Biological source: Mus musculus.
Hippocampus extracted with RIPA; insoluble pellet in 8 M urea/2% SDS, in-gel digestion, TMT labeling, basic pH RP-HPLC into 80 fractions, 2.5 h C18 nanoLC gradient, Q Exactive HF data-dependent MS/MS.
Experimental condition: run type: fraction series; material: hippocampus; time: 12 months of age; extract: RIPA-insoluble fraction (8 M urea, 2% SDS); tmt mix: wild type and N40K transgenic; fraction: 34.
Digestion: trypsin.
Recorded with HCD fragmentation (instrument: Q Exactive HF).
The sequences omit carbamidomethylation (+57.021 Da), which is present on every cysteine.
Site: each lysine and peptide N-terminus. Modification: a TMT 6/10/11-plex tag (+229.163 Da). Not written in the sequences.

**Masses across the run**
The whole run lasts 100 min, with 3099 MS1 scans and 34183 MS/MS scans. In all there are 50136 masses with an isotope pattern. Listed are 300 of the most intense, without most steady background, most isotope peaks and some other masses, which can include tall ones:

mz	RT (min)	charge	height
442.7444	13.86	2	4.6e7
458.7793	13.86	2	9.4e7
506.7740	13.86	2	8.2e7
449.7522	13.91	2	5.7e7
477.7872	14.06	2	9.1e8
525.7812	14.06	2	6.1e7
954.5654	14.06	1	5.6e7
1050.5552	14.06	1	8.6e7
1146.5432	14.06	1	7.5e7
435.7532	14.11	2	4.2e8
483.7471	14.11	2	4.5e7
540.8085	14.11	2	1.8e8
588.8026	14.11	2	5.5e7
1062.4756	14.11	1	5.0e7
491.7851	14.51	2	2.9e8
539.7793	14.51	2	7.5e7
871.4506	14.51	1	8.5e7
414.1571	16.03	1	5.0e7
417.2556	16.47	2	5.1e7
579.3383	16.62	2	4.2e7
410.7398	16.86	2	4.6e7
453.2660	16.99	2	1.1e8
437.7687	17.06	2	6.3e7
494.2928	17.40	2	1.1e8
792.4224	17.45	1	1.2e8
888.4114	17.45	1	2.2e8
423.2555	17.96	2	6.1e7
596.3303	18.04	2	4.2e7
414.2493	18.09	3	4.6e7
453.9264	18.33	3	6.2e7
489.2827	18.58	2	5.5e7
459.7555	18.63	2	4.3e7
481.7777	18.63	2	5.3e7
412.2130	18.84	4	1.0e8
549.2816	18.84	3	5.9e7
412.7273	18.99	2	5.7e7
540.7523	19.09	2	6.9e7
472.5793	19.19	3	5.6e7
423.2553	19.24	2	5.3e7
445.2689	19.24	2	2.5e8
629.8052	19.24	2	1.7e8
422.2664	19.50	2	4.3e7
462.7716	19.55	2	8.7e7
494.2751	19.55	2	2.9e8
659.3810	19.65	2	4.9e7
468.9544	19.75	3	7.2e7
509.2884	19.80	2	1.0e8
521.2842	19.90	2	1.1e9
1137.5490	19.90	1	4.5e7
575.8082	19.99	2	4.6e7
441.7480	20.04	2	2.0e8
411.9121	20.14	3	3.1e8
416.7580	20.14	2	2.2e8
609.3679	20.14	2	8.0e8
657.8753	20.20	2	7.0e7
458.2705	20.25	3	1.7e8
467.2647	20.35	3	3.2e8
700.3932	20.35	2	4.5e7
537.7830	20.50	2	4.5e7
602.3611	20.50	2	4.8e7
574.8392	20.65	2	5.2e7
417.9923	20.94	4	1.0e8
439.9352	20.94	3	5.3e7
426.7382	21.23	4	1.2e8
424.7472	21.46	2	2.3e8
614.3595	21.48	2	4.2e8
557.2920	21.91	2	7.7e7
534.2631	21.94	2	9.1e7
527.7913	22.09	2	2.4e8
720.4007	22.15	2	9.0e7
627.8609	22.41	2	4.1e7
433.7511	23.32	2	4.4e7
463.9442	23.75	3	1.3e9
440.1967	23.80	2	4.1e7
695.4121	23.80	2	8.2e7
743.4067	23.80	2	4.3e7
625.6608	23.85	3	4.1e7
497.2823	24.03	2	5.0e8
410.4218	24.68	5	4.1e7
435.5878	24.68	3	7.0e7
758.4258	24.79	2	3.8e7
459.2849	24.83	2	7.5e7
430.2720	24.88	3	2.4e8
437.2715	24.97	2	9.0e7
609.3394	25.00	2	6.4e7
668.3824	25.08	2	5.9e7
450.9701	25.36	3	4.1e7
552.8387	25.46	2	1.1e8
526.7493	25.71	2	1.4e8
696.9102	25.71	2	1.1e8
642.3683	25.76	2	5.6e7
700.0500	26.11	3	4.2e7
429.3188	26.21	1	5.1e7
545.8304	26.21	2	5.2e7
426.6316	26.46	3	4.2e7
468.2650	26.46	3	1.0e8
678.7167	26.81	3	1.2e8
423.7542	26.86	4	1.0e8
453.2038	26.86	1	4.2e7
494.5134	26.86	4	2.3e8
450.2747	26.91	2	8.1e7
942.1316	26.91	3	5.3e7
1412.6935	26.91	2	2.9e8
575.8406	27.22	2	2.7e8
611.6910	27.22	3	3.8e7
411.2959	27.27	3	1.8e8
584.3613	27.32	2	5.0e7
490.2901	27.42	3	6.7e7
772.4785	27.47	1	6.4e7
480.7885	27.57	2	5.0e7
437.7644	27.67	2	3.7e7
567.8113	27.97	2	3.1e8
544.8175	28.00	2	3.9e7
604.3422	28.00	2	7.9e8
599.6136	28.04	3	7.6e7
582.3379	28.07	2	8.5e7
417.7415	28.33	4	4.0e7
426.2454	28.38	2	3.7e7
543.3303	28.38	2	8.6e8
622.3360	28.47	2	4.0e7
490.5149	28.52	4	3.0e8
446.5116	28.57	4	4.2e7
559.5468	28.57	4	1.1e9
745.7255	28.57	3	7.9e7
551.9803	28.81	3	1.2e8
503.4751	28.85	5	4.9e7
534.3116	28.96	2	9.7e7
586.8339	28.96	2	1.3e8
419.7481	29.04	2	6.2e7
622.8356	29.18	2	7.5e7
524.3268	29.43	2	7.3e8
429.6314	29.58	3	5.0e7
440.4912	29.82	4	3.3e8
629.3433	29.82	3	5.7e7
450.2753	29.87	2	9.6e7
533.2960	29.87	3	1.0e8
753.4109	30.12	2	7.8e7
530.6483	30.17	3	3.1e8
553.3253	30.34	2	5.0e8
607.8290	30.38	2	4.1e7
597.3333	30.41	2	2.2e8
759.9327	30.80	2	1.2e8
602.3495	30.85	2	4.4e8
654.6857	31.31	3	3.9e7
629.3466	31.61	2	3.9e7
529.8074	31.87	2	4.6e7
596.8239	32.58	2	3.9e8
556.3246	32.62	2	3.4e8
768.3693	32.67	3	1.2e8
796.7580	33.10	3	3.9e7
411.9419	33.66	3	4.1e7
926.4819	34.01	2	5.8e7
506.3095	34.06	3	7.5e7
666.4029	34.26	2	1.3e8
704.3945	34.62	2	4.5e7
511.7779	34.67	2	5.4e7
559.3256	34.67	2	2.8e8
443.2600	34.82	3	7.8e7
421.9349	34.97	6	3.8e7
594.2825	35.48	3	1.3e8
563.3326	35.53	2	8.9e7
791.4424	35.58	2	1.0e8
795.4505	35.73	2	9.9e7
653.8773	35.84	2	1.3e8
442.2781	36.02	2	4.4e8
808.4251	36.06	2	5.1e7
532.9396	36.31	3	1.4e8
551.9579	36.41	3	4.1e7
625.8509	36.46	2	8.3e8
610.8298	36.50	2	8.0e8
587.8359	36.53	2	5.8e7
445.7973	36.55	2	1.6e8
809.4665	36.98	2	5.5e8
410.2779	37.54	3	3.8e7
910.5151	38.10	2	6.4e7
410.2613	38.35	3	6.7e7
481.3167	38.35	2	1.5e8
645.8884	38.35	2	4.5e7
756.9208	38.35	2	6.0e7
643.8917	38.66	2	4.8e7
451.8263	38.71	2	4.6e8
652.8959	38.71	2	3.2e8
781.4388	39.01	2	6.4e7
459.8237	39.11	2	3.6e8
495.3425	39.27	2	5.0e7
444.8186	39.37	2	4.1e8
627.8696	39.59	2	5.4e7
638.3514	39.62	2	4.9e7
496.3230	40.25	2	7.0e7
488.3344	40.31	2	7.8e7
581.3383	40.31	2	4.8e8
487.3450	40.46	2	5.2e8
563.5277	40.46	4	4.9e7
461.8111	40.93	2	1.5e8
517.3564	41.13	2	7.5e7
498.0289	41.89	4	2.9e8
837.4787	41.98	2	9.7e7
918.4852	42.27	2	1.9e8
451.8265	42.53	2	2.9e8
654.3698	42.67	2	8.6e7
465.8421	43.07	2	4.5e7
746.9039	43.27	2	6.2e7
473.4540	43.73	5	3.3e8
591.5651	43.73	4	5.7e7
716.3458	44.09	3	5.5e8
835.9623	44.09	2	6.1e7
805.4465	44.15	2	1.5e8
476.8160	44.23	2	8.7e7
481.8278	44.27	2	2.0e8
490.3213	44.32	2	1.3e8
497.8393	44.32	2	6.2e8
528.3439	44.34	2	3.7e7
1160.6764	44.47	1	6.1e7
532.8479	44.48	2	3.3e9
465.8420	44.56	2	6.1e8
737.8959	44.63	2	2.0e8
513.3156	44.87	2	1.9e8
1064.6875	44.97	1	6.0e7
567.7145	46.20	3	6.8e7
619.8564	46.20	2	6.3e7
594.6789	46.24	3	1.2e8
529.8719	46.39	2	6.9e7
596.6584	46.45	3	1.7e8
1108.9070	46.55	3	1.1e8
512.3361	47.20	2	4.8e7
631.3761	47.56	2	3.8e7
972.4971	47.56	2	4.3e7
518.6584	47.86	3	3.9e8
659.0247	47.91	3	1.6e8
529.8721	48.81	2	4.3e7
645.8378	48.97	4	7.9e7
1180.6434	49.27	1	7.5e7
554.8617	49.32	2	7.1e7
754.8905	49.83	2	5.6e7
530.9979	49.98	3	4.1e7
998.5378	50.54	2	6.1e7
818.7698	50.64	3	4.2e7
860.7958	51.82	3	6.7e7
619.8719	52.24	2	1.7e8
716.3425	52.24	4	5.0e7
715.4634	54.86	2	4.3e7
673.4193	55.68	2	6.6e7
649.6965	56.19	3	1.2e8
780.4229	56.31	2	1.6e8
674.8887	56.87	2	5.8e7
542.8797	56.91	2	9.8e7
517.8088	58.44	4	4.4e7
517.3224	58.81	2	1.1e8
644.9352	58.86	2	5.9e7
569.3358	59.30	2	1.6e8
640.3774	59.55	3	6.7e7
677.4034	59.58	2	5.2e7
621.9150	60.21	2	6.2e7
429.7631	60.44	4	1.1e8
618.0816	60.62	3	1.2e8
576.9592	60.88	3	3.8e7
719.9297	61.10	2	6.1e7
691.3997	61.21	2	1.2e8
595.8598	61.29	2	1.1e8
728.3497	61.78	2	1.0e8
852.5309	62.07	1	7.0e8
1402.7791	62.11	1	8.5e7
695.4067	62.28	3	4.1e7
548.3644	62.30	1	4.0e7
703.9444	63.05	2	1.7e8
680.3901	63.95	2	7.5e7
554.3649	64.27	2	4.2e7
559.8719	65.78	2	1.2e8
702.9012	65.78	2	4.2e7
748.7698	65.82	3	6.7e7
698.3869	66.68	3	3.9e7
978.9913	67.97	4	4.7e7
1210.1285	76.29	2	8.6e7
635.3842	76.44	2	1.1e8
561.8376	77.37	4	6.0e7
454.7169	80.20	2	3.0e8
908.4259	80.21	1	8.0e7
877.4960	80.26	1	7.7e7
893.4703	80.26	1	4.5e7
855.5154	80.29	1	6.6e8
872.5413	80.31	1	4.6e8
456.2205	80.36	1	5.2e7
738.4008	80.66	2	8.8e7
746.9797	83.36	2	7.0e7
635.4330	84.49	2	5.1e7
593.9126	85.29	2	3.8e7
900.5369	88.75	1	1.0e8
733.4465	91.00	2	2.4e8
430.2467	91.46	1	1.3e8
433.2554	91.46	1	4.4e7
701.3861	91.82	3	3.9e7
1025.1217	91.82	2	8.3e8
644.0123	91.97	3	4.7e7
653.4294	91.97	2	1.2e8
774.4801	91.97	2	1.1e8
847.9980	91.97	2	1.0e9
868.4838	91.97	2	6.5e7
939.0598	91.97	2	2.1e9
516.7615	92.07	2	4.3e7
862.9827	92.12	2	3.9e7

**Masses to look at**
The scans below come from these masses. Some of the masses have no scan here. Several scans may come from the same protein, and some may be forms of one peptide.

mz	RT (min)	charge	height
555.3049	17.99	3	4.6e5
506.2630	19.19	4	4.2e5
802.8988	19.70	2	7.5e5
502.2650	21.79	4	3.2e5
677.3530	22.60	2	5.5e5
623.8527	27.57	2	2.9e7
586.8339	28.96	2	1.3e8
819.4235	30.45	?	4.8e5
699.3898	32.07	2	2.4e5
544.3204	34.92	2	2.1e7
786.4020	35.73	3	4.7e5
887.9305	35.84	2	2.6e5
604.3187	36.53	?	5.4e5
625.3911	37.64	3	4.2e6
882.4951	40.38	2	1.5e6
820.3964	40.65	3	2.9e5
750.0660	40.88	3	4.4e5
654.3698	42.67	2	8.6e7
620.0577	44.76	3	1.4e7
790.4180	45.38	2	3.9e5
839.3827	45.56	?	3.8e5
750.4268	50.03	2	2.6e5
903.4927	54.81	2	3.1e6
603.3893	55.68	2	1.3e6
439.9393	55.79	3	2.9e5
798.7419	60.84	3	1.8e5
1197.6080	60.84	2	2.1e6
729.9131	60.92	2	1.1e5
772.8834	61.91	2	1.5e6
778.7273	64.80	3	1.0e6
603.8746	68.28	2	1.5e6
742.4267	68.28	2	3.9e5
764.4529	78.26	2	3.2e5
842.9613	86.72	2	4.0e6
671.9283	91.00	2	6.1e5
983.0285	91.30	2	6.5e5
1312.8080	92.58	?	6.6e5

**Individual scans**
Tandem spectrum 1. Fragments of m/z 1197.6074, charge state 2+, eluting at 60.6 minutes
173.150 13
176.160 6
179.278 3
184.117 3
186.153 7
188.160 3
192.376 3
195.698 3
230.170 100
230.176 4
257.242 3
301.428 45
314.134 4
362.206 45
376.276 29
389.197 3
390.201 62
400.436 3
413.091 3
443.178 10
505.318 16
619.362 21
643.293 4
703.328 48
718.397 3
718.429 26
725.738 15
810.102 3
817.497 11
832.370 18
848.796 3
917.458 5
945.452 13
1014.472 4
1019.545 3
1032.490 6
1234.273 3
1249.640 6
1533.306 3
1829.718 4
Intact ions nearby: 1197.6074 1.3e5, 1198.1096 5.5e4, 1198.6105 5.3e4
Peptide: CPTDELSLSNCAVVNEK
Reliability: 0.99
Protein: Vesicle-fusing ATPase (Nsf, P46460)
Marked peaks:
mz,ion
230.170,whole tag
314.134,internal-PTD
362.206,a1
376.276,y1
390.201,b1
443.178,internal-PTDE
505.318,y2
619.362,y3
643.293,internal-PTDELS
703.328,b4
718.429,y4
817.497,y5
832.370,b5
917.458,a6
945.452,b6
1014.472,b7-H2O
1032.490,b7
1249.640,y9

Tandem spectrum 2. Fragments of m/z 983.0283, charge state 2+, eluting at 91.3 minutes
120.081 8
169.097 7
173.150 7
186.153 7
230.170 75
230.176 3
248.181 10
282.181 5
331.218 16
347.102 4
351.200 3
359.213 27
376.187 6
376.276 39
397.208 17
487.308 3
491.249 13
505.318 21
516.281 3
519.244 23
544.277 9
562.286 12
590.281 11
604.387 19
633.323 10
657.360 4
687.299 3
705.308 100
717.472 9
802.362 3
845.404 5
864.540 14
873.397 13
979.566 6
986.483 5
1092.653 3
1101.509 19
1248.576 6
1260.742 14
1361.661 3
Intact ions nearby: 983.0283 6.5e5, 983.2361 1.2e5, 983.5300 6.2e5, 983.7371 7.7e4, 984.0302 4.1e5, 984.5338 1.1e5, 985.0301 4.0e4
Peptide: ECADPALDFLVEK
Reliability: 0.99
Protein: Acid-sensing ion channel 1 (Asic1, Q6NXK8)
Marked peaks:
mz,ion
120.081,immonium F
169.097,internal-PA
230.170,whole tag
282.181,internal-PAL
331.218,a1
347.102,internal-CAD
359.213,b1
376.187,internal-LDF
376.276,y1
397.208,internal-DPAL
487.308,y2-H2O
491.249,a2
505.318,y2
519.244,b2
544.277,internal-PALDF
562.286,a3
590.281,b3
604.387,y3
657.360,internal-PALDFL
687.299,b4-H2O
705.308,b4
717.472,y4
802.362,b5
845.404,a6
864.540,y5
873.397,b6
979.566,y6
986.483,b7
1092.653,y7
1101.509,b8
1248.576,b9
1260.742,y9
1361.661,b10

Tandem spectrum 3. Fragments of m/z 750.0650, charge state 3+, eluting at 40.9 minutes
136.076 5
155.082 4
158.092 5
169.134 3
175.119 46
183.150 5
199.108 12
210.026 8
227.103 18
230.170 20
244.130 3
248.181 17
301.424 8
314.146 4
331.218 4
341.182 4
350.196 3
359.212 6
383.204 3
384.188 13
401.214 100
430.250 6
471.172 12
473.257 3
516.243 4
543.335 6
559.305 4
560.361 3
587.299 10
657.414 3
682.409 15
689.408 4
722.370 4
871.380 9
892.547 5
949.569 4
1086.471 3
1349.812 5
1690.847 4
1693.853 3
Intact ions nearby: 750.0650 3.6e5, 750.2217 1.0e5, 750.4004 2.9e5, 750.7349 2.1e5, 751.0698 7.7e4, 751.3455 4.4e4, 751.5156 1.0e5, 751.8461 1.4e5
Peptide: EALRPIGPVSQPEEDPER
Reliability: 0.90
Protein: Zinc finger protein 512B (Zfp512b, B7ZCR6)
Marked peaks:
mz,ion
155.082,internal-GP
158.092,y1-NH3
175.119,y1
199.108,internal-PE-CO
227.103,internal-PE
230.170,whole tag
331.218,a1
341.182,internal-GPVS
359.212,b1
383.204,y3-H2O
384.188,y3-NH3
401.214,y3
430.250,b2
471.172,internal-PEED
516.243,y4
543.335,b3
682.409,b4-NH3
689.408,b11++
871.380,y7
892.547,b6-NH3
949.569,b7-NH3
1086.471,y9

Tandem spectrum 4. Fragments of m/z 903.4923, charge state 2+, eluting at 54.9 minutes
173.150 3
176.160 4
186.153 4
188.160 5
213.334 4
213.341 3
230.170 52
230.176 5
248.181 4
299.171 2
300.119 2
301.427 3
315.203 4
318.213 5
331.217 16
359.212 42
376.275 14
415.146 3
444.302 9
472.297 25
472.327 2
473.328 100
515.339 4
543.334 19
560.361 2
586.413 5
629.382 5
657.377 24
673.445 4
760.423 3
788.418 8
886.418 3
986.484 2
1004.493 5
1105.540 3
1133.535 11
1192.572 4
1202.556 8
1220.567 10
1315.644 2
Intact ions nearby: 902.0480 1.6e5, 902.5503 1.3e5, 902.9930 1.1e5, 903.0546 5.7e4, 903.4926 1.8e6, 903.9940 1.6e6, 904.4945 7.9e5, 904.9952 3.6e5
Peptide: ELANMDTESIPK
Reliability: 0.99
Protein: G-protein coupled receptor-associated sorting protein 1 (Gprasp1, Q5U4C1)
Marked peaks:
mz,ion
230.170,whole tag
299.171,internal-LAN
331.217,a1
359.212,b1
376.275,y1
444.302,a2
472.297,b2
473.328,y2
515.339,a3
543.334,b3
586.413,y3
629.382,a4
657.377,b4
673.445,y4
760.423,a5
788.418,b5
886.418,b6-NH3
986.484,b7-H2O
1004.493,b7
1105.540,a8
1133.535,b8
1192.572,a9
1202.556,b9-H2O
1220.567,b9
1315.644,b10-H2O

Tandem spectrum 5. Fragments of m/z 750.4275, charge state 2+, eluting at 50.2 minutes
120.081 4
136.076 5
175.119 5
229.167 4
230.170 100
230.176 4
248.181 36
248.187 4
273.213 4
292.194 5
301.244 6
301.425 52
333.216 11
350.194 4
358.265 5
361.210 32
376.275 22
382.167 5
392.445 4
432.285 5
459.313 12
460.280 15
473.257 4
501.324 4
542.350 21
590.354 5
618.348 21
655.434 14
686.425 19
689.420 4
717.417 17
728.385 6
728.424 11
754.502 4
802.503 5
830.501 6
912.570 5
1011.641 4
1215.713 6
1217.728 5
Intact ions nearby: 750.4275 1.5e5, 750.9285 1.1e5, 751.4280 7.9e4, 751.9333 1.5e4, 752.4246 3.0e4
Peptide: MVGTVIM[+15.9949]M[+15.9949]K
Reliability: 0.99
Protein: Visinin-like protein 1 (Vsnl1, P62761)
Marked peaks:
mz,ion
230.170,whole tag
333.216,a1
358.265,y1-H2O
361.210,b1
376.275,y1
432.285,a2
459.313,y2-CH4SO
460.280,b2
590.354,a4
618.348,b4
689.420,a5
717.417,b5
802.503,a6
830.501,b6

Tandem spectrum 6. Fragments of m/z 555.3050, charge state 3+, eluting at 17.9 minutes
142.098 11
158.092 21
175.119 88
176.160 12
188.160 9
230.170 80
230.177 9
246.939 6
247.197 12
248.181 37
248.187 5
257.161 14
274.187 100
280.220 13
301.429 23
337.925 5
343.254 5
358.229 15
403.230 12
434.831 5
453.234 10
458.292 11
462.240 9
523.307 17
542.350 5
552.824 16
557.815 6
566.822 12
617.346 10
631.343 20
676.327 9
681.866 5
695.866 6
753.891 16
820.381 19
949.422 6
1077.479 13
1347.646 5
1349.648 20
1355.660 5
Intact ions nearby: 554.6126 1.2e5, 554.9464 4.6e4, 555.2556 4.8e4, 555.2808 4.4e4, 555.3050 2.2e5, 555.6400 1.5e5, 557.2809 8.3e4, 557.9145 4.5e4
Peptide: KQEGSGSEEVR
Reliability: 0.99
Protein: Zinc finger protein 512B (Zfp512b, B7ZCR6)
Marked peaks:
mz,ion
158.092,y1-NH3
175.119,y1
230.170,whole tag
257.161,y2-NH3
274.187,y2
403.230,y3
523.307,b6++
557.815,b7-H2O++
566.822,b7++
631.343,b8++
676.327,y6
695.866,b9++
820.381,y8
949.422,y9
1077.479,y10

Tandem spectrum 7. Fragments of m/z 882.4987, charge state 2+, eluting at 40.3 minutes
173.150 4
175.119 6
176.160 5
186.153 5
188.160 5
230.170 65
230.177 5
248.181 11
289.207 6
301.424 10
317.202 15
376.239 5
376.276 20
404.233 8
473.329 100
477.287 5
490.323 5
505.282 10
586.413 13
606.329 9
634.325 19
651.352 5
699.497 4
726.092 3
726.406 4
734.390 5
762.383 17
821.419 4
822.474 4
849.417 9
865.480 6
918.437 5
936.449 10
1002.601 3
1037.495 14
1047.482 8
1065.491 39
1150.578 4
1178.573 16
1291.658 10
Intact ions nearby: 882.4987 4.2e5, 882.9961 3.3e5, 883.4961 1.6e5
Peptide: SSTEQSSEILPK
Reliability: 0.99
Protein: Rab proteins geranylgeranyltransferase component A 1 (Chm, Q9QXG2)
Marked peaks:
mz,ion
230.170,whole tag
289.207,a1
317.202,b1
376.239,a2
376.276,y1
404.233,b2
473.329,y2
477.287,a3
505.282,b3
586.413,y3
606.329,a4
634.325,b4
699.497,y4
734.390,a5
762.383,b5
821.419,a6
849.417,b6
918.437,b7-H2O
936.449,b7
1002.601,y7
1037.495,a8
1047.482,b8-H2O
1065.491,b8
1150.578,a9
1178.573,b9
1291.658,b10

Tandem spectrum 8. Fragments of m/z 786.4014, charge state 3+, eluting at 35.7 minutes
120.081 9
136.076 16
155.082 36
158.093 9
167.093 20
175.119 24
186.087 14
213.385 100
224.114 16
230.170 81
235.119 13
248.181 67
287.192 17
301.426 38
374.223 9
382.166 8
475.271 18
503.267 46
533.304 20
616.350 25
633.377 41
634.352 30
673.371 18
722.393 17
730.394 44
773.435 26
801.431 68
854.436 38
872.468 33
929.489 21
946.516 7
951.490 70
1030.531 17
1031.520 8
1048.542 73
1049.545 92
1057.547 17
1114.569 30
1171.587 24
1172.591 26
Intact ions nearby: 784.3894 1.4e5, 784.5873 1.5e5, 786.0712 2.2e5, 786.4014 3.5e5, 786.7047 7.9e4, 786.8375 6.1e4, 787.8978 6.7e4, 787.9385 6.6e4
Peptide: GSELGGAAGQGGHPPGYTSLASR at M+1
Reliability: 0.99
Protein: EMILIN-1 (Emilin1, Q99K41)
Marked peaks:
mz,ion
136.076,immonium Y
155.082,internal-PG
158.093,y1-NH3
175.119,y1
186.087,internal-GQ
230.170,whole tag
235.119,internal-HP
287.192,b1
374.223,b2
475.271,a3
503.267,b3
533.304,y5
616.350,b4
634.352,y6
673.371,b5
730.394,b6
773.435,a7
801.431,b7
854.436,y8
872.468,b8
929.489,b9
951.490,y9
1030.531,y10-H2O
1031.520,y10-NH3
1048.542,y10
1049.545,y10 iso1
1057.547,b10
1114.569,b11
1171.587,b12
1172.591,b12 iso1

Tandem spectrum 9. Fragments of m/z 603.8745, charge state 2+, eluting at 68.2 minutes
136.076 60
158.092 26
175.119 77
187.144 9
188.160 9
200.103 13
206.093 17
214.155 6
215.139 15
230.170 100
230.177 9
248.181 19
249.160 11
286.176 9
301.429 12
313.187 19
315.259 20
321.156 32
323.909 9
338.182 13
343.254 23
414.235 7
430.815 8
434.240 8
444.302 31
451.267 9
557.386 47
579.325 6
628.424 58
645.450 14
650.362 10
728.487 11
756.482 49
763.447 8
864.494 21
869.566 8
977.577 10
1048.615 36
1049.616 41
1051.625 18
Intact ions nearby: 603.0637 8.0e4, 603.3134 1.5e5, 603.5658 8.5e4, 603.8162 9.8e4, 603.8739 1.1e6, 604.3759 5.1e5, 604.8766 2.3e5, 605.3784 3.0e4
Peptide: LTLAQLYR
Reliability: 0.99
Protein: Pleckstrin homology domain-containing family G member 5 (Plekhg5, Q66T02)
Marked peaks:
mz,ion
136.076,immonium Y
158.092,y1-NH3
175.119,y1
187.144,internal-TL-CO
200.103,internal-AQ
215.139,internal-TL
230.170,whole tag
286.176,internal-TLA
313.187,internal-LAQ
315.259,a1
321.156,y2-NH3
338.182,y2
343.254,b1
414.235,internal-TLAQ
434.240,y3-NH3
444.302,b2
451.267,y3
557.386,b3
579.325,y4
628.424,b4
650.362,y5
728.487,a5
756.482,b5
763.447,y6
864.494,y7
869.566,b6

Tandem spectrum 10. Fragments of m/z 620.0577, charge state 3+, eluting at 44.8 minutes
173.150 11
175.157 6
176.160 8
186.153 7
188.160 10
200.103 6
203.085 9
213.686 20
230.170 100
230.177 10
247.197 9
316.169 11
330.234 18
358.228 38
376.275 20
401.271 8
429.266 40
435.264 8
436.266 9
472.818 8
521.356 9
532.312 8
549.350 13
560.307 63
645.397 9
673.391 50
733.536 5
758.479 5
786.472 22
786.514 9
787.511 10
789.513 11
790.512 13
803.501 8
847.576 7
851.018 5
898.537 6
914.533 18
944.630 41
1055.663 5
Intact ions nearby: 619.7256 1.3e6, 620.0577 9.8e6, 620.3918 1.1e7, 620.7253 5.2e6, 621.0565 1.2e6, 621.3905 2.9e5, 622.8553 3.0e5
Peptide: QAMLLQPNKK
Reliability: 0.99
Protein: V-type proton ATPase subunit C 1 (Atp6v1c1, Q9Z1G3)
Marked peaks:
mz,ion
203.085,internal-AM
230.170,whole tag
316.169,internal-AML
330.234,a1
358.228,b1
376.275,y1
401.271,a2
429.266,b2
472.818,y4++
532.312,a3
560.307,b3
645.397,a4
673.391,b4
733.536,y2
758.479,a5
786.472,b5
847.576,y3
914.533,b6
944.630,y4
1055.663,y5-NH3

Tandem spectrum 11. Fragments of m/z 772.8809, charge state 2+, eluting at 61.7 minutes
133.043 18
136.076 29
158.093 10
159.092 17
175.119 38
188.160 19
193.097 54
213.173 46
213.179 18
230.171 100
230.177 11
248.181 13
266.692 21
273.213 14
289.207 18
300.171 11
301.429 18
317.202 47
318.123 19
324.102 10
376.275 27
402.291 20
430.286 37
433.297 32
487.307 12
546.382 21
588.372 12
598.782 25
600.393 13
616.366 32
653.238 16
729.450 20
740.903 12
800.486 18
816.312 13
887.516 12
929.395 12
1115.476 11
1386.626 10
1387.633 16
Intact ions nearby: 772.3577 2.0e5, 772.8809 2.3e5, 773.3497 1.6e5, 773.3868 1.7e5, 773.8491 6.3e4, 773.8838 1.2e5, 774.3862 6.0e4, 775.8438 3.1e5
Peptide: SLWLASCYCR
Reliability: 0.99
Protein: F-box only protein 41 (Fbxo41, Q6NS60)
Marked peaks:
mz,ion
133.043,immonium C(cam)
136.076,immonium Y
158.093,y1-NH3
159.092,immonium W
175.119,y1
230.171,whole tag
289.207,a1
300.171,internal-LW
317.202,b1
318.123,y2-NH3
324.102,internal-CY
402.291,a2
430.286,b2
588.372,a3
616.366,b3
729.450,b4
800.486,b5
816.312,y6
887.516,b6
929.395,y7
1115.476,y8

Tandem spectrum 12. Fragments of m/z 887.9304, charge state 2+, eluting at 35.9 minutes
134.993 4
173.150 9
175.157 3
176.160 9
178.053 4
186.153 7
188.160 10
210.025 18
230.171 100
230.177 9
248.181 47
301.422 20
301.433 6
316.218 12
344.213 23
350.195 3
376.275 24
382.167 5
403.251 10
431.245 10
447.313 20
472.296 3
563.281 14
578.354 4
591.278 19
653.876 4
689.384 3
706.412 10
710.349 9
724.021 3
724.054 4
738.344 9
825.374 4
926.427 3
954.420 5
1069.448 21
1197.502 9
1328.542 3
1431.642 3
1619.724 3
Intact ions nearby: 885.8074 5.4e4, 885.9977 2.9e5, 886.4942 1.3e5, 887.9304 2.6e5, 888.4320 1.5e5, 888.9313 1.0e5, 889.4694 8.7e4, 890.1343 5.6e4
Peptide: NSCFSEDQMAK
Reliability: 0.99
Protein: Serine/threonine-protein kinase SMG1 (Smg1, Q8BKX6)
Marked peaks:
mz,ion
230.171,whole tag
316.218,a1
344.213,b1
376.275,y1
403.251,a2
431.245,b2
447.313,y2
563.281,a3
578.354,y3
591.278,b3
689.384,y4-NH3
706.412,y4
710.349,a4
738.344,b4
825.374,b5
926.427,a6
954.420,b6
1069.448,b7
1197.502,b8
1328.542,b9
1431.642,y10

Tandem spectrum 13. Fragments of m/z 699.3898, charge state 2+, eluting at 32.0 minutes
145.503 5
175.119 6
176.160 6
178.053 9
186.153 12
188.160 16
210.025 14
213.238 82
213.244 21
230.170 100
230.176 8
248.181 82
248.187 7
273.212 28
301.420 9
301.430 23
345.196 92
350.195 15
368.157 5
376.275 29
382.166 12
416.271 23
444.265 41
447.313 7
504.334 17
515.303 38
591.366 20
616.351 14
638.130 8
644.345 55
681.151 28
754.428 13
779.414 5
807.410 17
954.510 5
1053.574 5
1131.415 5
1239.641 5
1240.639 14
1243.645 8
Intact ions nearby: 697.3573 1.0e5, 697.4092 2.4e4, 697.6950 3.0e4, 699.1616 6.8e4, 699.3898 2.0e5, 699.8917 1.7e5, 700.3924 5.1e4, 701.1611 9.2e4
Peptide: DVAEYSGAK
Reliability: 0.99
Protein: Solute carrier family 26 member 6 (Slc26a6, Q8CIW6)
Marked peaks:
mz,ion
230.170,whole tag
345.196,b1
376.275,y1
416.271,a2
444.265,b2
447.313,y2
504.334,y3
515.303,b3
591.366,y4
616.351,a4
644.345,b4
754.428,y5
779.414,a5
807.410,b5
954.510,y7
1053.574,y8

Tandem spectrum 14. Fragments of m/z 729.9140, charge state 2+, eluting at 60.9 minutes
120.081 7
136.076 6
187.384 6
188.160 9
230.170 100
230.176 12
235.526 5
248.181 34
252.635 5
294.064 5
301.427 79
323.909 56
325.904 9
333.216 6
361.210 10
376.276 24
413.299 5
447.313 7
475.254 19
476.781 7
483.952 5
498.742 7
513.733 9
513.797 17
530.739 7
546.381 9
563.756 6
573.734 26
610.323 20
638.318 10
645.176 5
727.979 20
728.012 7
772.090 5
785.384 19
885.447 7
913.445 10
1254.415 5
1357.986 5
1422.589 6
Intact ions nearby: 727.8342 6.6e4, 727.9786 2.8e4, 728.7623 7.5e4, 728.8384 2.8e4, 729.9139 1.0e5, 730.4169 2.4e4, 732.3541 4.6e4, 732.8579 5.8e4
Peptide: MNYFQVAK
Reliability: 0.99
Protein: Ubiquitin carboxyl-terminal hydrolase 7 (Usp7, Q6A4J8)
Marked peaks:
mz,ion
120.081,immonium F
136.076,immonium Y
230.170,whole tag
333.216,a1
361.210,b1
376.276,y1
447.313,y2
475.254,b2
546.381,y3
610.323,a3
638.318,b3
785.384,b4
885.447,a5
913.445,b5

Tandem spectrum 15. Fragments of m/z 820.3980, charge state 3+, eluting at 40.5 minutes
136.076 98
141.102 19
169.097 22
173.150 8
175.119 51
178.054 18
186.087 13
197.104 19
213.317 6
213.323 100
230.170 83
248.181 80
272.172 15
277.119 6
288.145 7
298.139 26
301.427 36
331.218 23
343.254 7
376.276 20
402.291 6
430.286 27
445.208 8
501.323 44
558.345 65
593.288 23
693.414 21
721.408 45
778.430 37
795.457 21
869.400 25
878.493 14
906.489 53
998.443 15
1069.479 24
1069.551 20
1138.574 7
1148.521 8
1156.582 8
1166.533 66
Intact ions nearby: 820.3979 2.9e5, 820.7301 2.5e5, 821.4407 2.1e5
Peptide: TVAGYGQYSHPAEFETTSER
Reliability: 0.99
Protein: Ephrin type-B receptor 3 (Ephb3, P54754)
Marked peaks:
mz,ion
136.076,immonium Y
141.102,internal-PA-CO
169.097,internal-PA
175.119,y1
186.087,internal-GQ
230.170,whole tag
277.119,internal-EF
288.145,y5-H2O++
298.139,internal-PAE
331.218,b1
402.291,a2
430.286,b2
445.208,internal-PAEF
501.323,b3
558.345,b4
593.288,y5
693.414,a5
721.408,b5
778.430,b6
869.400,y7
878.493,a7
906.489,b7
998.443,y8
1069.479,y9
1069.551,b8
1138.574,b9-H2O
1148.521,y10-H2O
1156.582,b9
1166.533,y10

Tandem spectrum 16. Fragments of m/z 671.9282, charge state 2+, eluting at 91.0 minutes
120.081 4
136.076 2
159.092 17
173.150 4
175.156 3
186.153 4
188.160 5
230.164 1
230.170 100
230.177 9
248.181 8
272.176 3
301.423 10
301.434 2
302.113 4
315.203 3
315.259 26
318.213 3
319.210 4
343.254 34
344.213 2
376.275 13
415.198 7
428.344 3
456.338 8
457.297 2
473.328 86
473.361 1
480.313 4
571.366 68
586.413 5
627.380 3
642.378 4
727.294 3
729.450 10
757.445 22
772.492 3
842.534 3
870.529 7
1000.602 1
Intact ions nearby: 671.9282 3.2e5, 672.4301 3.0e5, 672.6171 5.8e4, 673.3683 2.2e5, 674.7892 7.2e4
Peptide: IIDWIPK
Reliability: 0.85
Other candidates: ILDWLPK (prob. 0.10)
I/L variants: identical fragment masses.
Protein: Neuron navigator 3 (Nav3, Q80TN7) (or a close relative)
Marked peaks for the leading candidate:
mz,ion
159.092,immonium W
230.170,whole tag
302.113,internal-DW
315.259,a1
343.254,b1
376.275,y1
415.198,internal-IDW
428.344,a2
456.338,b2
473.328,y2
571.366,b3
586.413,y3
729.450,a4
757.445,b4
772.492,y4
842.534,a5
870.529,b5
1000.602,y6

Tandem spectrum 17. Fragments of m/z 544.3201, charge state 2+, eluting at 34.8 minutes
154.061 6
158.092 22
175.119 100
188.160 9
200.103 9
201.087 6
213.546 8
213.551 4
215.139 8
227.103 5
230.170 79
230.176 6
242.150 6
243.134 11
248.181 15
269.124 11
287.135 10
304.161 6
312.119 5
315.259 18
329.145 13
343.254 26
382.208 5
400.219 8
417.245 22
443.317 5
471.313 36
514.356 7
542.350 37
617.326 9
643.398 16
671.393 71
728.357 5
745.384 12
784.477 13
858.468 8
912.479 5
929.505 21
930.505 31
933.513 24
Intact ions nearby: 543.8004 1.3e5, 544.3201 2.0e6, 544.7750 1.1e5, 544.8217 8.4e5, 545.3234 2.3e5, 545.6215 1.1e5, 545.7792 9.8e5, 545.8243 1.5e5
Peptide: LQAELER
Reliability: 0.80
Other candidates: IQAELER (prob. 0.20)
I/L variants: identical fragment masses.
Protein: F-box only protein 41 (Fbxo41, Q6NS60) (or a close relative)
Marked peaks for the leading candidate:
mz,ion
158.092,y1-NH3
175.119,y1
200.103,internal-QA
201.087,internal-AE
215.139,internal-EL-CO
230.170,whole tag
243.134,internal-EL
287.135,y2-NH3
304.161,y2
315.259,a1
329.145,internal-QAE
343.254,b1
400.219,y3-NH3
417.245,y3
443.317,a2
471.313,b2
514.356,a3
542.350,b3
617.326,y5
643.398,a4
671.393,b4
728.357,y6-NH3
745.384,y6
784.477,b5

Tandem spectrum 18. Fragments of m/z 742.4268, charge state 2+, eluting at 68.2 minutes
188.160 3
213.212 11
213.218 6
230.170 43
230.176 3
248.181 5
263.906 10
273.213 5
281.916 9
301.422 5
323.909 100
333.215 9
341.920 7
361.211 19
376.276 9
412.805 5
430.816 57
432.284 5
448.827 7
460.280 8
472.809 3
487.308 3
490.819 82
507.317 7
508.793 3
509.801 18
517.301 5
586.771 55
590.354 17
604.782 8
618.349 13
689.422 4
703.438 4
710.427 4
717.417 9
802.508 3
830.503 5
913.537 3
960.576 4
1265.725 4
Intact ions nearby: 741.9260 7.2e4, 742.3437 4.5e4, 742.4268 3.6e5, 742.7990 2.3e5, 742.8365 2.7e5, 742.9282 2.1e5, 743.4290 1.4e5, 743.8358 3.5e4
Against scan 5, this peptide measures about 16.00 Da lighter. Shared peaks include that scan's b1, b2, b4, b5, b6 and y1.
Peptide: MVGTVIM[+15.9949]MK
Reliability: 0.98
Protein: Visinin-like protein 1 (Vsnl1, P62761)
Marked peaks:
mz,ion
230.170,whole tag
333.215,a1
361.211,b1
376.276,y1
432.284,a2
460.280,b2
507.317,y2
517.301,b3
590.354,a4
618.349,b4
689.422,a5
703.438,y4-CH4SO
710.427,prec-CH4SO++
717.417,b5
802.508,a6
830.503,b6
913.537,b7-CH4SO
960.576,y7-CH4SO

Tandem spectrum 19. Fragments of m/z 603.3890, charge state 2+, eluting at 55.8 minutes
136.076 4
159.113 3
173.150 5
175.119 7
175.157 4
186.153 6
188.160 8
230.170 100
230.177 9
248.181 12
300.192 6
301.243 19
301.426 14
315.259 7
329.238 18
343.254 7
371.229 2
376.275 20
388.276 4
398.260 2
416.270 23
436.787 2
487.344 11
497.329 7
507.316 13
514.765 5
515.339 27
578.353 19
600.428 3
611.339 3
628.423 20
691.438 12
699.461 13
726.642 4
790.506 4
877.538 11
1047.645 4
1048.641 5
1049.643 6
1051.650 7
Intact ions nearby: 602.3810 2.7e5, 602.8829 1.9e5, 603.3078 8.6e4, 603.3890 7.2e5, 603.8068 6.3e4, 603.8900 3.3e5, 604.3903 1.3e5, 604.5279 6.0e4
Peptide: VSVIAMK
Reliability: 0.99
Protein: Tenascin (Tnc, Q80YX1)
Marked peaks:
mz,ion
230.170,whole tag
300.192,internal-SVI
301.243,a1
329.238,b1
371.229,internal-SVIA
376.275,y1
388.276,a2
398.260,b2-H2O
416.270,b2
487.344,a3
497.329,b3-H2O
507.316,y2
515.339,b3
578.353,y3
600.428,a4
628.423,b4
691.438,y4
699.461,b5
790.506,y5
877.538,y6

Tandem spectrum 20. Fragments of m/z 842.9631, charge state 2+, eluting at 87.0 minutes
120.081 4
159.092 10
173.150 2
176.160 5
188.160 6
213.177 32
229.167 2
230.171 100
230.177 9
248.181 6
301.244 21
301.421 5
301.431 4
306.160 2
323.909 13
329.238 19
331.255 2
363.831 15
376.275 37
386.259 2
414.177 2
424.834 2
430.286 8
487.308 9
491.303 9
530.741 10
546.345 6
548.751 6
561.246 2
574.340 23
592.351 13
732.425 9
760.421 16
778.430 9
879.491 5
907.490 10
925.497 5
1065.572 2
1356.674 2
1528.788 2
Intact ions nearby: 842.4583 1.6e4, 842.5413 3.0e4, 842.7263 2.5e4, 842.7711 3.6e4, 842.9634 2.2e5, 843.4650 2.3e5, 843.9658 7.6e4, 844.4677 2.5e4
Peptide: VTGSWFWTDK
Reliability: 0.99
Protein: G-protein coupled receptor-associated sorting protein 1 (Gprasp1, Q5U4C1)
Marked peaks:
mz,ion
120.081,immonium F
159.092,immonium W
230.171,whole tag
301.244,a1
329.238,b1
376.275,y1
430.286,b2
487.308,b3
491.303,y2
546.345,a4
574.340,b4
592.351,y3
732.425,a5
760.421,b5
778.430,y4
879.491,a6
907.490,b6
925.497,y5
1356.674,y9

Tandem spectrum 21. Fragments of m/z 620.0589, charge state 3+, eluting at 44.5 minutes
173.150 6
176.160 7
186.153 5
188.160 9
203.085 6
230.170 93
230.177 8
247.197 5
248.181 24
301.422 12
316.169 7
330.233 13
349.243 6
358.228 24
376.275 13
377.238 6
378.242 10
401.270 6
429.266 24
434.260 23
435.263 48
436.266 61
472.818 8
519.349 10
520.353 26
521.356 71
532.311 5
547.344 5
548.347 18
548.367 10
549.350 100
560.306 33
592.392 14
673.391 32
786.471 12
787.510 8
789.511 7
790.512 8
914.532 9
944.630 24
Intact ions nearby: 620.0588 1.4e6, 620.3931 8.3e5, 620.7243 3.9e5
The same precursor as scan 10 and at about the same time. Recurring here: that scan's b2, b3, b4, b5, b6, y1, y4 and y4++.
Peptide: QAMLLQPNKK
Reliability: 0.99
Protein: V-type proton ATPase subunit C 1 (Atp6v1c1, Q9Z1G3)
Marked peaks:
mz,ion
230.170,whole tag
316.169,internal-AML
330.233,a1
358.228,b1
376.275,y1
401.270,a2
429.266,b2
472.818,y4++
532.311,a3
560.306,b3
673.391,b4
786.471,b5
914.532,b6
944.630,y4

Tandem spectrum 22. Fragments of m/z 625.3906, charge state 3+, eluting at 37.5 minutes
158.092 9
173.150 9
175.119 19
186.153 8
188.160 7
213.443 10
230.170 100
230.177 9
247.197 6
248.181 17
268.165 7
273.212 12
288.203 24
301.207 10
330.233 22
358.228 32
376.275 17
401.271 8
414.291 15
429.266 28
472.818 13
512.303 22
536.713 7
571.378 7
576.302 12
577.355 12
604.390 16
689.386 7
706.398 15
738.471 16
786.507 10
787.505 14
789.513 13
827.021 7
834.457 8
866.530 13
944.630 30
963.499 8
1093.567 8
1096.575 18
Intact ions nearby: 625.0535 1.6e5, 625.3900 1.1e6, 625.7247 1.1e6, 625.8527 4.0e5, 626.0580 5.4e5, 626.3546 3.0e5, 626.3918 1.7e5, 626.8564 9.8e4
Compared with scan 21, this peptide measures about 16.00 Da heavier. Shared peaks include that scan's b1, b2, y1, y4 and y4++. Shifted by that mass: that scan's b3 to 576.302, b4 to 689.386.
Peptide: QAM[+15.9949]LLQPNKK
Reliability: 0.99
Protein: V-type proton ATPase subunit C 1 (Atp6v1c1, Q9Z1G3)
Marked peaks:
mz,ion
230.170,whole tag
330.233,a1
358.228,b1
376.275,y1
401.271,a2
429.266,b2
472.818,y4++
512.303,b3-CH4SO
576.302,b3
689.386,b4
738.471,b5-CH4SO
866.530,b6-CH4SO
944.630,y4

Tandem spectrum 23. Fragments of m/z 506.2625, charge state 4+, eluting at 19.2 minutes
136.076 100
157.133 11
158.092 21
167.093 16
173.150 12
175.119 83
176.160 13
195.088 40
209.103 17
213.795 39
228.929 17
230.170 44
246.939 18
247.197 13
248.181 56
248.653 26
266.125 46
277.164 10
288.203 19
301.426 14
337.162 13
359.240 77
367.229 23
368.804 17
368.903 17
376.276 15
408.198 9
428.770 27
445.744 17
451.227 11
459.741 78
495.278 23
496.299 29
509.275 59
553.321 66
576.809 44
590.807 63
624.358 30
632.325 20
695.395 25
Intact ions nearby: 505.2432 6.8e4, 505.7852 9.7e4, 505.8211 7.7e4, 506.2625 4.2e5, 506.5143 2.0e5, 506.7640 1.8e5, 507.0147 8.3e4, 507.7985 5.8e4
Peptide: HHREEVYM[+15.9949]AAGHALR
Reliability: 0.99
Protein: Protein phosphatase 1 regulatory subunit 29 (Elfn2, Q68FM6)
Marked peaks:
mz,ion
136.076,immonium Y
158.092,y1-NH3
167.093,internal-GH-CO
175.119,y1
195.088,internal-GH
209.103,internal-HA
230.170,whole tag
248.653,y4++
266.125,internal-AGH
277.164,y5++
288.203,y2
337.162,internal-AAGH
359.240,y3
367.229,b1
451.227,b5-NH3++
459.741,b5++
496.299,y4
509.275,b6++
553.321,y5
590.807,b7++
624.358,y6
695.395,y7

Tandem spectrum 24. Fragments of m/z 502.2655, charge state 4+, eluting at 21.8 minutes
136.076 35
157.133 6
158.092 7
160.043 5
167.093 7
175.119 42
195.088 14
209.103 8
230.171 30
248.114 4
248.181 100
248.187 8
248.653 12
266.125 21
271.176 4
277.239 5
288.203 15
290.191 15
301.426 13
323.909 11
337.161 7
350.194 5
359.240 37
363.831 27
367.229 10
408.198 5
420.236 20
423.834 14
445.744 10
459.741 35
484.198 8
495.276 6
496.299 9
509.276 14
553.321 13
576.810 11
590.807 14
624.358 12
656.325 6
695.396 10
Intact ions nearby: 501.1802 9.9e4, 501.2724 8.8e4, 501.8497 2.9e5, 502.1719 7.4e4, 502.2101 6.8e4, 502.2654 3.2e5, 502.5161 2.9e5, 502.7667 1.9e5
Compared with scan 23, this peptide measures about 15.99 Da lighter. The peaks in common include scan 23's y1, y2, y3, y4, y4++, y5, y6 and y7.
Peptide: HHREEVYMAAGHALR
Reliability: 0.99
Protein: Protein phosphatase 1 regulatory subunit 29 (Elfn2, Q68FM6)
Marked peaks:
mz,ion
136.076,immonium Y
158.092,y1-NH3
167.093,internal-GH-CO
175.119,y1
195.088,internal-GH
209.103,internal-HA
230.171,whole tag
248.653,y4++
266.125,internal-AGH
271.176,y2-NH3
288.203,y2
337.161,internal-AAGH
359.240,y3
367.229,b1
459.741,b5++
496.299,y4
509.276,b6++
553.321,y5
590.807,b7++
624.358,y6
656.325,b8++
695.396,y7

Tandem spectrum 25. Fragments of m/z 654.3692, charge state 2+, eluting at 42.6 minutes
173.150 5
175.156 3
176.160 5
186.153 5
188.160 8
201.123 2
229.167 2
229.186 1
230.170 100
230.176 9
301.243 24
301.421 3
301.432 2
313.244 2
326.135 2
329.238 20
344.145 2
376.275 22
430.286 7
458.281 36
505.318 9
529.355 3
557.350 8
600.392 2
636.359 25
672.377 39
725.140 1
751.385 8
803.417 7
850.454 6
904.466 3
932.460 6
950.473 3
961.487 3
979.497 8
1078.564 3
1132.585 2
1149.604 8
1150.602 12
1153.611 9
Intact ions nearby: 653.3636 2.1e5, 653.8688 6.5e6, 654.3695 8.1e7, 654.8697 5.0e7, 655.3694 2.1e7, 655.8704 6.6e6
Peptide: VEVDMEK
Reliability: 0.99
Protein: Vesicle-fusing ATPase (Nsf, P46460) (or a close relative)
Marked peaks:
mz,ion
230.170,whole tag
301.243,a1
326.135,internal-EVD-H2O
329.238,b1
344.145,internal-EVD
376.275,y1
430.286,a2
458.281,b2
505.318,y2
529.355,a3
557.350,b3
636.359,y3
672.377,b4
751.385,y4
803.417,b5
850.454,y5
904.466,a6
932.460,b6
961.487,y6-H2O
979.497,y6

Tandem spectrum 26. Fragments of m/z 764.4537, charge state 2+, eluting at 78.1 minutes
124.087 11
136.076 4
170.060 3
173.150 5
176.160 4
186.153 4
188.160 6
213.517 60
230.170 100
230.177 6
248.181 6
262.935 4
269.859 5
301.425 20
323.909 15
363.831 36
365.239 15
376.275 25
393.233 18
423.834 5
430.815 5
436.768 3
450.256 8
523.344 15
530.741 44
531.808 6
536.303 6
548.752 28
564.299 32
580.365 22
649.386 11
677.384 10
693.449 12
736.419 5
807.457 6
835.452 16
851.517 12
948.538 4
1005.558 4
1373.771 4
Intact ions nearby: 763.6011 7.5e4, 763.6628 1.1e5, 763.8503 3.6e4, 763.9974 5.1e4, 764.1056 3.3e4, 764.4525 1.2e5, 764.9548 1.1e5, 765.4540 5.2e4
Peptide: YGNLSALGFK
Reliability: 0.99
Protein: Long-chain-fatty-acid--CoA ligase ACSBG1 (Acsbg1, Q99PU5)
Marked peaks:
mz,ion
136.076,immonium Y
230.170,whole tag
365.239,a1
376.275,y1
393.233,b1
450.256,b2
523.344,y2
536.303,a3
564.299,b3
580.365,y3
649.386,a4
677.384,b4
693.449,y4
807.457,a6
835.452,b6
851.517,y6
948.538,b7
1005.558,b8

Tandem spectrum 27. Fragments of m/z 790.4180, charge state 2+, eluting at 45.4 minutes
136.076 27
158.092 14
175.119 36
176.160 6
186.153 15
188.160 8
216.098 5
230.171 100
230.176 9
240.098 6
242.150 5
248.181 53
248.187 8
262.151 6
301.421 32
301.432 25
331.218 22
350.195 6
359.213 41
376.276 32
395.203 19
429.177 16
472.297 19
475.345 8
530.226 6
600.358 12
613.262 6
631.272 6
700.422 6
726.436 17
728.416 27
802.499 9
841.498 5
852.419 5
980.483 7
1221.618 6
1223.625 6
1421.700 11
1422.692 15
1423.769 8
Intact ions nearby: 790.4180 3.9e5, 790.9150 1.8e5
Peptide: ELQQLSQEYGR
Reliability: 0.99
Protein: Coiled-coil domain containing 121, retrogene 1 (Ccdc121rt1, E9Q6D3)
Marked peaks:
mz,ion
136.076,immonium Y
158.092,y1-NH3
175.119,y1
230.171,whole tag
331.218,a1
359.213,b1
395.203,y3
472.297,b2
600.358,b3
700.422,a4
728.416,b4
841.498,b5
852.419,y7
980.483,y8
1221.618,y10

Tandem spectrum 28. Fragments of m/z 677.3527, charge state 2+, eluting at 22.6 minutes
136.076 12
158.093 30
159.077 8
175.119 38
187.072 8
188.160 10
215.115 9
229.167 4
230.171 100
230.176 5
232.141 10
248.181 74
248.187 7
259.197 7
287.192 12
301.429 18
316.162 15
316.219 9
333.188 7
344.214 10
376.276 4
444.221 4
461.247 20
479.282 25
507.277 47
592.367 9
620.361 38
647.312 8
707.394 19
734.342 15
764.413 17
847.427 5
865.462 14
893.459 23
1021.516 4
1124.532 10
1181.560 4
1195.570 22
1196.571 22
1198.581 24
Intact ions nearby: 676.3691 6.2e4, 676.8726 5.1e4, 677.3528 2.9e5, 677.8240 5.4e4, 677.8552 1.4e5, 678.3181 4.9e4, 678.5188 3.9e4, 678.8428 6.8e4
Peptide: GGYISGEQTGR
Reliability: 0.99
Protein: Peroxisomal acyl-coenzyme A oxidase 3 (Acox3, Q9EPL9)
Marked peaks:
mz,ion
136.076,immonium Y
158.093,y1-NH3
159.077,internal-TG
175.119,y1
187.072,internal-GE
215.115,y2-NH3
230.171,whole tag
232.141,y2
259.197,a1
287.192,b1
316.162,y3-NH3
316.219,a2
333.188,y3
344.214,b2
444.221,y4-NH3
461.247,y4
479.282,a3
507.277,b3
592.367,a4
620.361,b4
647.312,y6
707.394,b5
734.342,y7
764.413,b6
847.427,y8
865.462,a7
893.459,b7
1021.516,b8

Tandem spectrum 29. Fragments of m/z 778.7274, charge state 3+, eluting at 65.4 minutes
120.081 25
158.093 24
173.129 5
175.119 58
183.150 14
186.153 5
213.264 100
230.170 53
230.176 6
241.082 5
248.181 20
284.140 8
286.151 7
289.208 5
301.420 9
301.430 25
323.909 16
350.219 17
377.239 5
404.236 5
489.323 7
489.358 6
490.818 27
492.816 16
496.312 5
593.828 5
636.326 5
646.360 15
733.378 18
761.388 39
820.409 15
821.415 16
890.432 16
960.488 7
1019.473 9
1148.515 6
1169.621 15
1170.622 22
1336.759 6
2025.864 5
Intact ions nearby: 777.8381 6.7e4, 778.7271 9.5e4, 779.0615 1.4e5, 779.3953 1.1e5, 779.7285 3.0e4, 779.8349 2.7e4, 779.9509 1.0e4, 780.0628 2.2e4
Peptide: SSLEDEEEPIRSPWFGAR
Reliability: 0.99
Protein: G-protein coupled receptor-associated sorting protein 1 (Gprasp1, Q5U4C1)
Marked peaks:
mz,ion
120.081,immonium F
158.093,y1-NH3
175.119,y1
230.170,whole tag
284.140,internal-PW
286.151,y3-NH3
289.208,a1
404.236,b2
489.323,a3
593.828,y10++
636.326,y5
646.360,b4
733.378,y6
761.388,b5
820.409,y7
821.415,y7 iso1
890.432,b6
1019.473,b7
1148.515,b8
1169.621,y10-NH3

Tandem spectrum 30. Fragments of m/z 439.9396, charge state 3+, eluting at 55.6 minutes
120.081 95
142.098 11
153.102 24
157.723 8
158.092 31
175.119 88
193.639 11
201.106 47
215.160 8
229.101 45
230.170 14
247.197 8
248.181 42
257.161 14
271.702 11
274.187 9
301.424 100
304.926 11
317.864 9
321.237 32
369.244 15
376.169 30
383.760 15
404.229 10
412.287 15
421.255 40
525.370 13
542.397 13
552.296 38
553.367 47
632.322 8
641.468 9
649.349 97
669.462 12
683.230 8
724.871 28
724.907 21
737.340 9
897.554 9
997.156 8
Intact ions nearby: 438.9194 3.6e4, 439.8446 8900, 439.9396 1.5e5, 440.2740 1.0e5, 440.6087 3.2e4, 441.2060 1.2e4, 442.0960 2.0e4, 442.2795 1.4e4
Peptide: RALVPMFVR
Reliability: 0.99
Protein: NADPH--cytochrome P450 reductase (Por, P37040)
Marked peaks:
mz,ion
120.081,immonium F
158.092,y1-NH3
175.119,y1
193.639,b1++
201.106,internal-PM-CO
229.101,internal-PM
230.170,whole tag
257.161,y2-NH3
274.187,y2
376.169,internal-PMF
383.760,b5++
404.229,y3-NH3
421.255,y3
542.397,a3
552.296,y4
553.367,b3-NH3
632.322,y5-NH3
641.468,a4
649.349,y5
669.462,b4
897.554,b6

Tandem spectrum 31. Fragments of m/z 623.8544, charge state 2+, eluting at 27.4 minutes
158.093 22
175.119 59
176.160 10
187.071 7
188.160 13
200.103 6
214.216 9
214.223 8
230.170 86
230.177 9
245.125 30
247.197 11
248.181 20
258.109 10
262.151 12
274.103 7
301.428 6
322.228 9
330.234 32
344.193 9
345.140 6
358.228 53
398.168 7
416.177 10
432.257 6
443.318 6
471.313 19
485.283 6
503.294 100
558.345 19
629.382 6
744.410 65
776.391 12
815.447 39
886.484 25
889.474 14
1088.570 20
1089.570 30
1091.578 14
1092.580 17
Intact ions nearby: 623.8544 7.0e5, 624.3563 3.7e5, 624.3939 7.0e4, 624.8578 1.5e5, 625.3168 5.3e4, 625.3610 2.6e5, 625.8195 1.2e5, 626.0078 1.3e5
Peptide: QLSADAAVSR
Reliability: 0.99
Protein: Protein phosphatase 1 regulatory subunit 29 (Elfn2, Q68FM6)
Marked peaks:
mz,ion
158.093,y1-NH3
175.119,y1
187.071,internal-AD
230.170,whole tag
245.125,y2-NH3
258.109,internal-ADA
262.151,y2
274.103,internal-SAD
330.234,a1
344.193,y3-NH3
345.140,internal-SADA
358.228,b1
432.257,y4
443.318,a2
471.313,b2
485.283,y5-H2O
503.294,y5
558.345,b3
629.382,b4
744.410,b5
776.391,y8
815.447,b6
886.484,b7
889.474,y9

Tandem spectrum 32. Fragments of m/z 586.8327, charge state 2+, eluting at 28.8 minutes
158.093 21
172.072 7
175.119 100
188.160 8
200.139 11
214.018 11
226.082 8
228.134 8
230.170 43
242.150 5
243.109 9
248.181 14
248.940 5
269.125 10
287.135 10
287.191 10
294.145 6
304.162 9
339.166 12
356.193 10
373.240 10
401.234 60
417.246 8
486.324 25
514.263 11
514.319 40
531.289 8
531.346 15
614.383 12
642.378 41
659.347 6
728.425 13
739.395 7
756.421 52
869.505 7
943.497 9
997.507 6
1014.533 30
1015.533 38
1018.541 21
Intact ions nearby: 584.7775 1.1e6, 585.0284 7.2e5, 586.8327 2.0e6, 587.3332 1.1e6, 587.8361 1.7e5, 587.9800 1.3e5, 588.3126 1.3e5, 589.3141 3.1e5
Peptide: GNLQNLER
Reliability: 0.99
Protein: V-type proton ATPase subunit C 1 (Atp6v1c1, Q9Z1G3)
Marked peaks:
mz,ion
158.093,y1-NH3
175.119,y1
200.139,internal-NL-CO
228.134,internal-NL
230.170,whole tag
242.150,internal-LQ
243.109,internal-QN
287.135,y2-NH3
287.191,b1
304.162,y2
356.193,internal-NLQ
373.240,a2
401.234,b2
417.246,y3
486.324,a3
514.263,y4-NH3
514.319,b3
531.289,y4
614.383,a4
642.378,b4
659.347,y5
728.425,a5
739.395,b5-NH3
756.421,b5
869.505,b6

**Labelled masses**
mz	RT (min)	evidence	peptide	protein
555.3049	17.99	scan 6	KQEGSGSEEVR	Zfp512b
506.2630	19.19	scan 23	HHREEVYM[+15.9949]AAGHALR	Elfn2
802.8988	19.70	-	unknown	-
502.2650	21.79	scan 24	HHREEVYMAAGHALR	Elfn2
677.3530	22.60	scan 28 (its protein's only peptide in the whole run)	GGYISGEQTGR	Acox3 (rests on one peptide)
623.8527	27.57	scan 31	QLSADAAVSR	Elfn2
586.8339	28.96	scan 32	GNLQNLER	Atp6v1c1
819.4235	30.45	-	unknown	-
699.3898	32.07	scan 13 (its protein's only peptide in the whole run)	DVAEYSGAK	Slc26a6 (rests on one peptide)
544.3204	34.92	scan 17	LQAELER (I or L uncertain)	Fbxo41 (or a close relative)
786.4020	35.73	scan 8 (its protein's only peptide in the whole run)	GSELGGAAGQGGHPPGYTSLASR at M+1	Emilin1 (rests on one peptide)
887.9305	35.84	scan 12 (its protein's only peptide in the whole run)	NSCFSEDQMAK	Smg1 (rests on one peptide)
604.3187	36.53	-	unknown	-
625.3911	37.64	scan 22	QAM[+15.9949]LLQPNKK	Atp6v1c1
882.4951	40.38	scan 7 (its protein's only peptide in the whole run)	SSTEQSSEILPK	Chm (rests on one peptide)
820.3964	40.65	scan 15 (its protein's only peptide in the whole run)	TVAGYGQYSHPAEFETTSER	Ephb3 (rests on one peptide)
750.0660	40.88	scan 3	EALRPIGPVSQPEEDPER	Zfp512b
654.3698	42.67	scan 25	VEVDMEK	Nsf (or a close relative)
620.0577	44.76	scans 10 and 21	QAMLLQPNKK	Atp6v1c1
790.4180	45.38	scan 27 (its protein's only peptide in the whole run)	ELQQLSQEYGR	Ccdc121rt1 (rests on one peptide)
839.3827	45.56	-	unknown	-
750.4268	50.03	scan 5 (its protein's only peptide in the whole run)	MVGTVIM[+15.9949]M[+15.9949]K	Vsnl1 (rests on one peptide)
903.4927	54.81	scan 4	ELANMDTESIPK	Gprasp1
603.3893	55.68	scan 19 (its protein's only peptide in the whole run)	VSVIAMK	Tnc (rests on one peptide)
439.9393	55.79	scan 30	RALVPMFVR	Por
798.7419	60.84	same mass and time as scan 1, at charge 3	CPTDELSLSNCAVVNEK	Nsf
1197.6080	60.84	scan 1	CPTDELSLSNCAVVNEK	Nsf
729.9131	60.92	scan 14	MNYFQVAK	Usp7
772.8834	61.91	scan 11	SLWLASCYCR	Fbxo41
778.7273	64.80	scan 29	SSLEDEEEPIRSPWFGAR	Gprasp1
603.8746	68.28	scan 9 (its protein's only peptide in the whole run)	LTLAQLYR	Plekhg5 (rests on one peptide)
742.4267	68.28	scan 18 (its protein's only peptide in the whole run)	MVGTVIM[+15.9949]MK	Vsnl1 (rests on one peptide)
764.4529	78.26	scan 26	YGNLSALGFK	Acsbg1
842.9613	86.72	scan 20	VTGSWFWTDK	Gprasp1
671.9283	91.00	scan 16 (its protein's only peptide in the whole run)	IIDWIPK	Nav3 (or a close relative) (rests on one peptide)
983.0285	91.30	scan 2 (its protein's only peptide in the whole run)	ECADPALDFLVEK	Asic1 (rests on one peptide)
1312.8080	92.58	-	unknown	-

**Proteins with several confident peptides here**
- Scans 1 and 25: 2 peptides of Vesicle-fusing ATPase (Nsf, P46460). These scans cover residues 11-27 and 463-469 of its 744 residues. 1 of the peptides could also come from a close relative.
- Scans 3 and 6: 2 peptides of Zinc finger protein 512B (Zfp512b, B7ZCR6). These scans cover residues 377-394 and 437-447 of its 869 residues.
- Scans 4, 20 and 29: 3 peptides of G-protein coupled receptor-associated sorting protein 1 (Gprasp1, Q5U4C1). These scans cover residues 138-149, 628-645 and 839-848 of its 1347 residues.
- Scans 10, 21, 22 and 32: 2 peptides of V-type proton ATPase subunit C 1 (Atp6v1c1, Q9Z1G3). These scans cover residues 148-155 and 317-326 of its 382 residues.
- Scans 11 and 17: 2 peptides of F-box only protein 41 (Fbxo41, Q6NS60). These scans cover residues 235-241 and 673-682 of its 873 residues. 1 of the peptides could also come from a close relative.
- Scans 23, 24 and 31: 2 peptides of Protein phosphatase 1 regulatory subunit 29 (Elfn2, Q68FM6). These scans cover residues 620-629 and 782-796 of its 823 residues.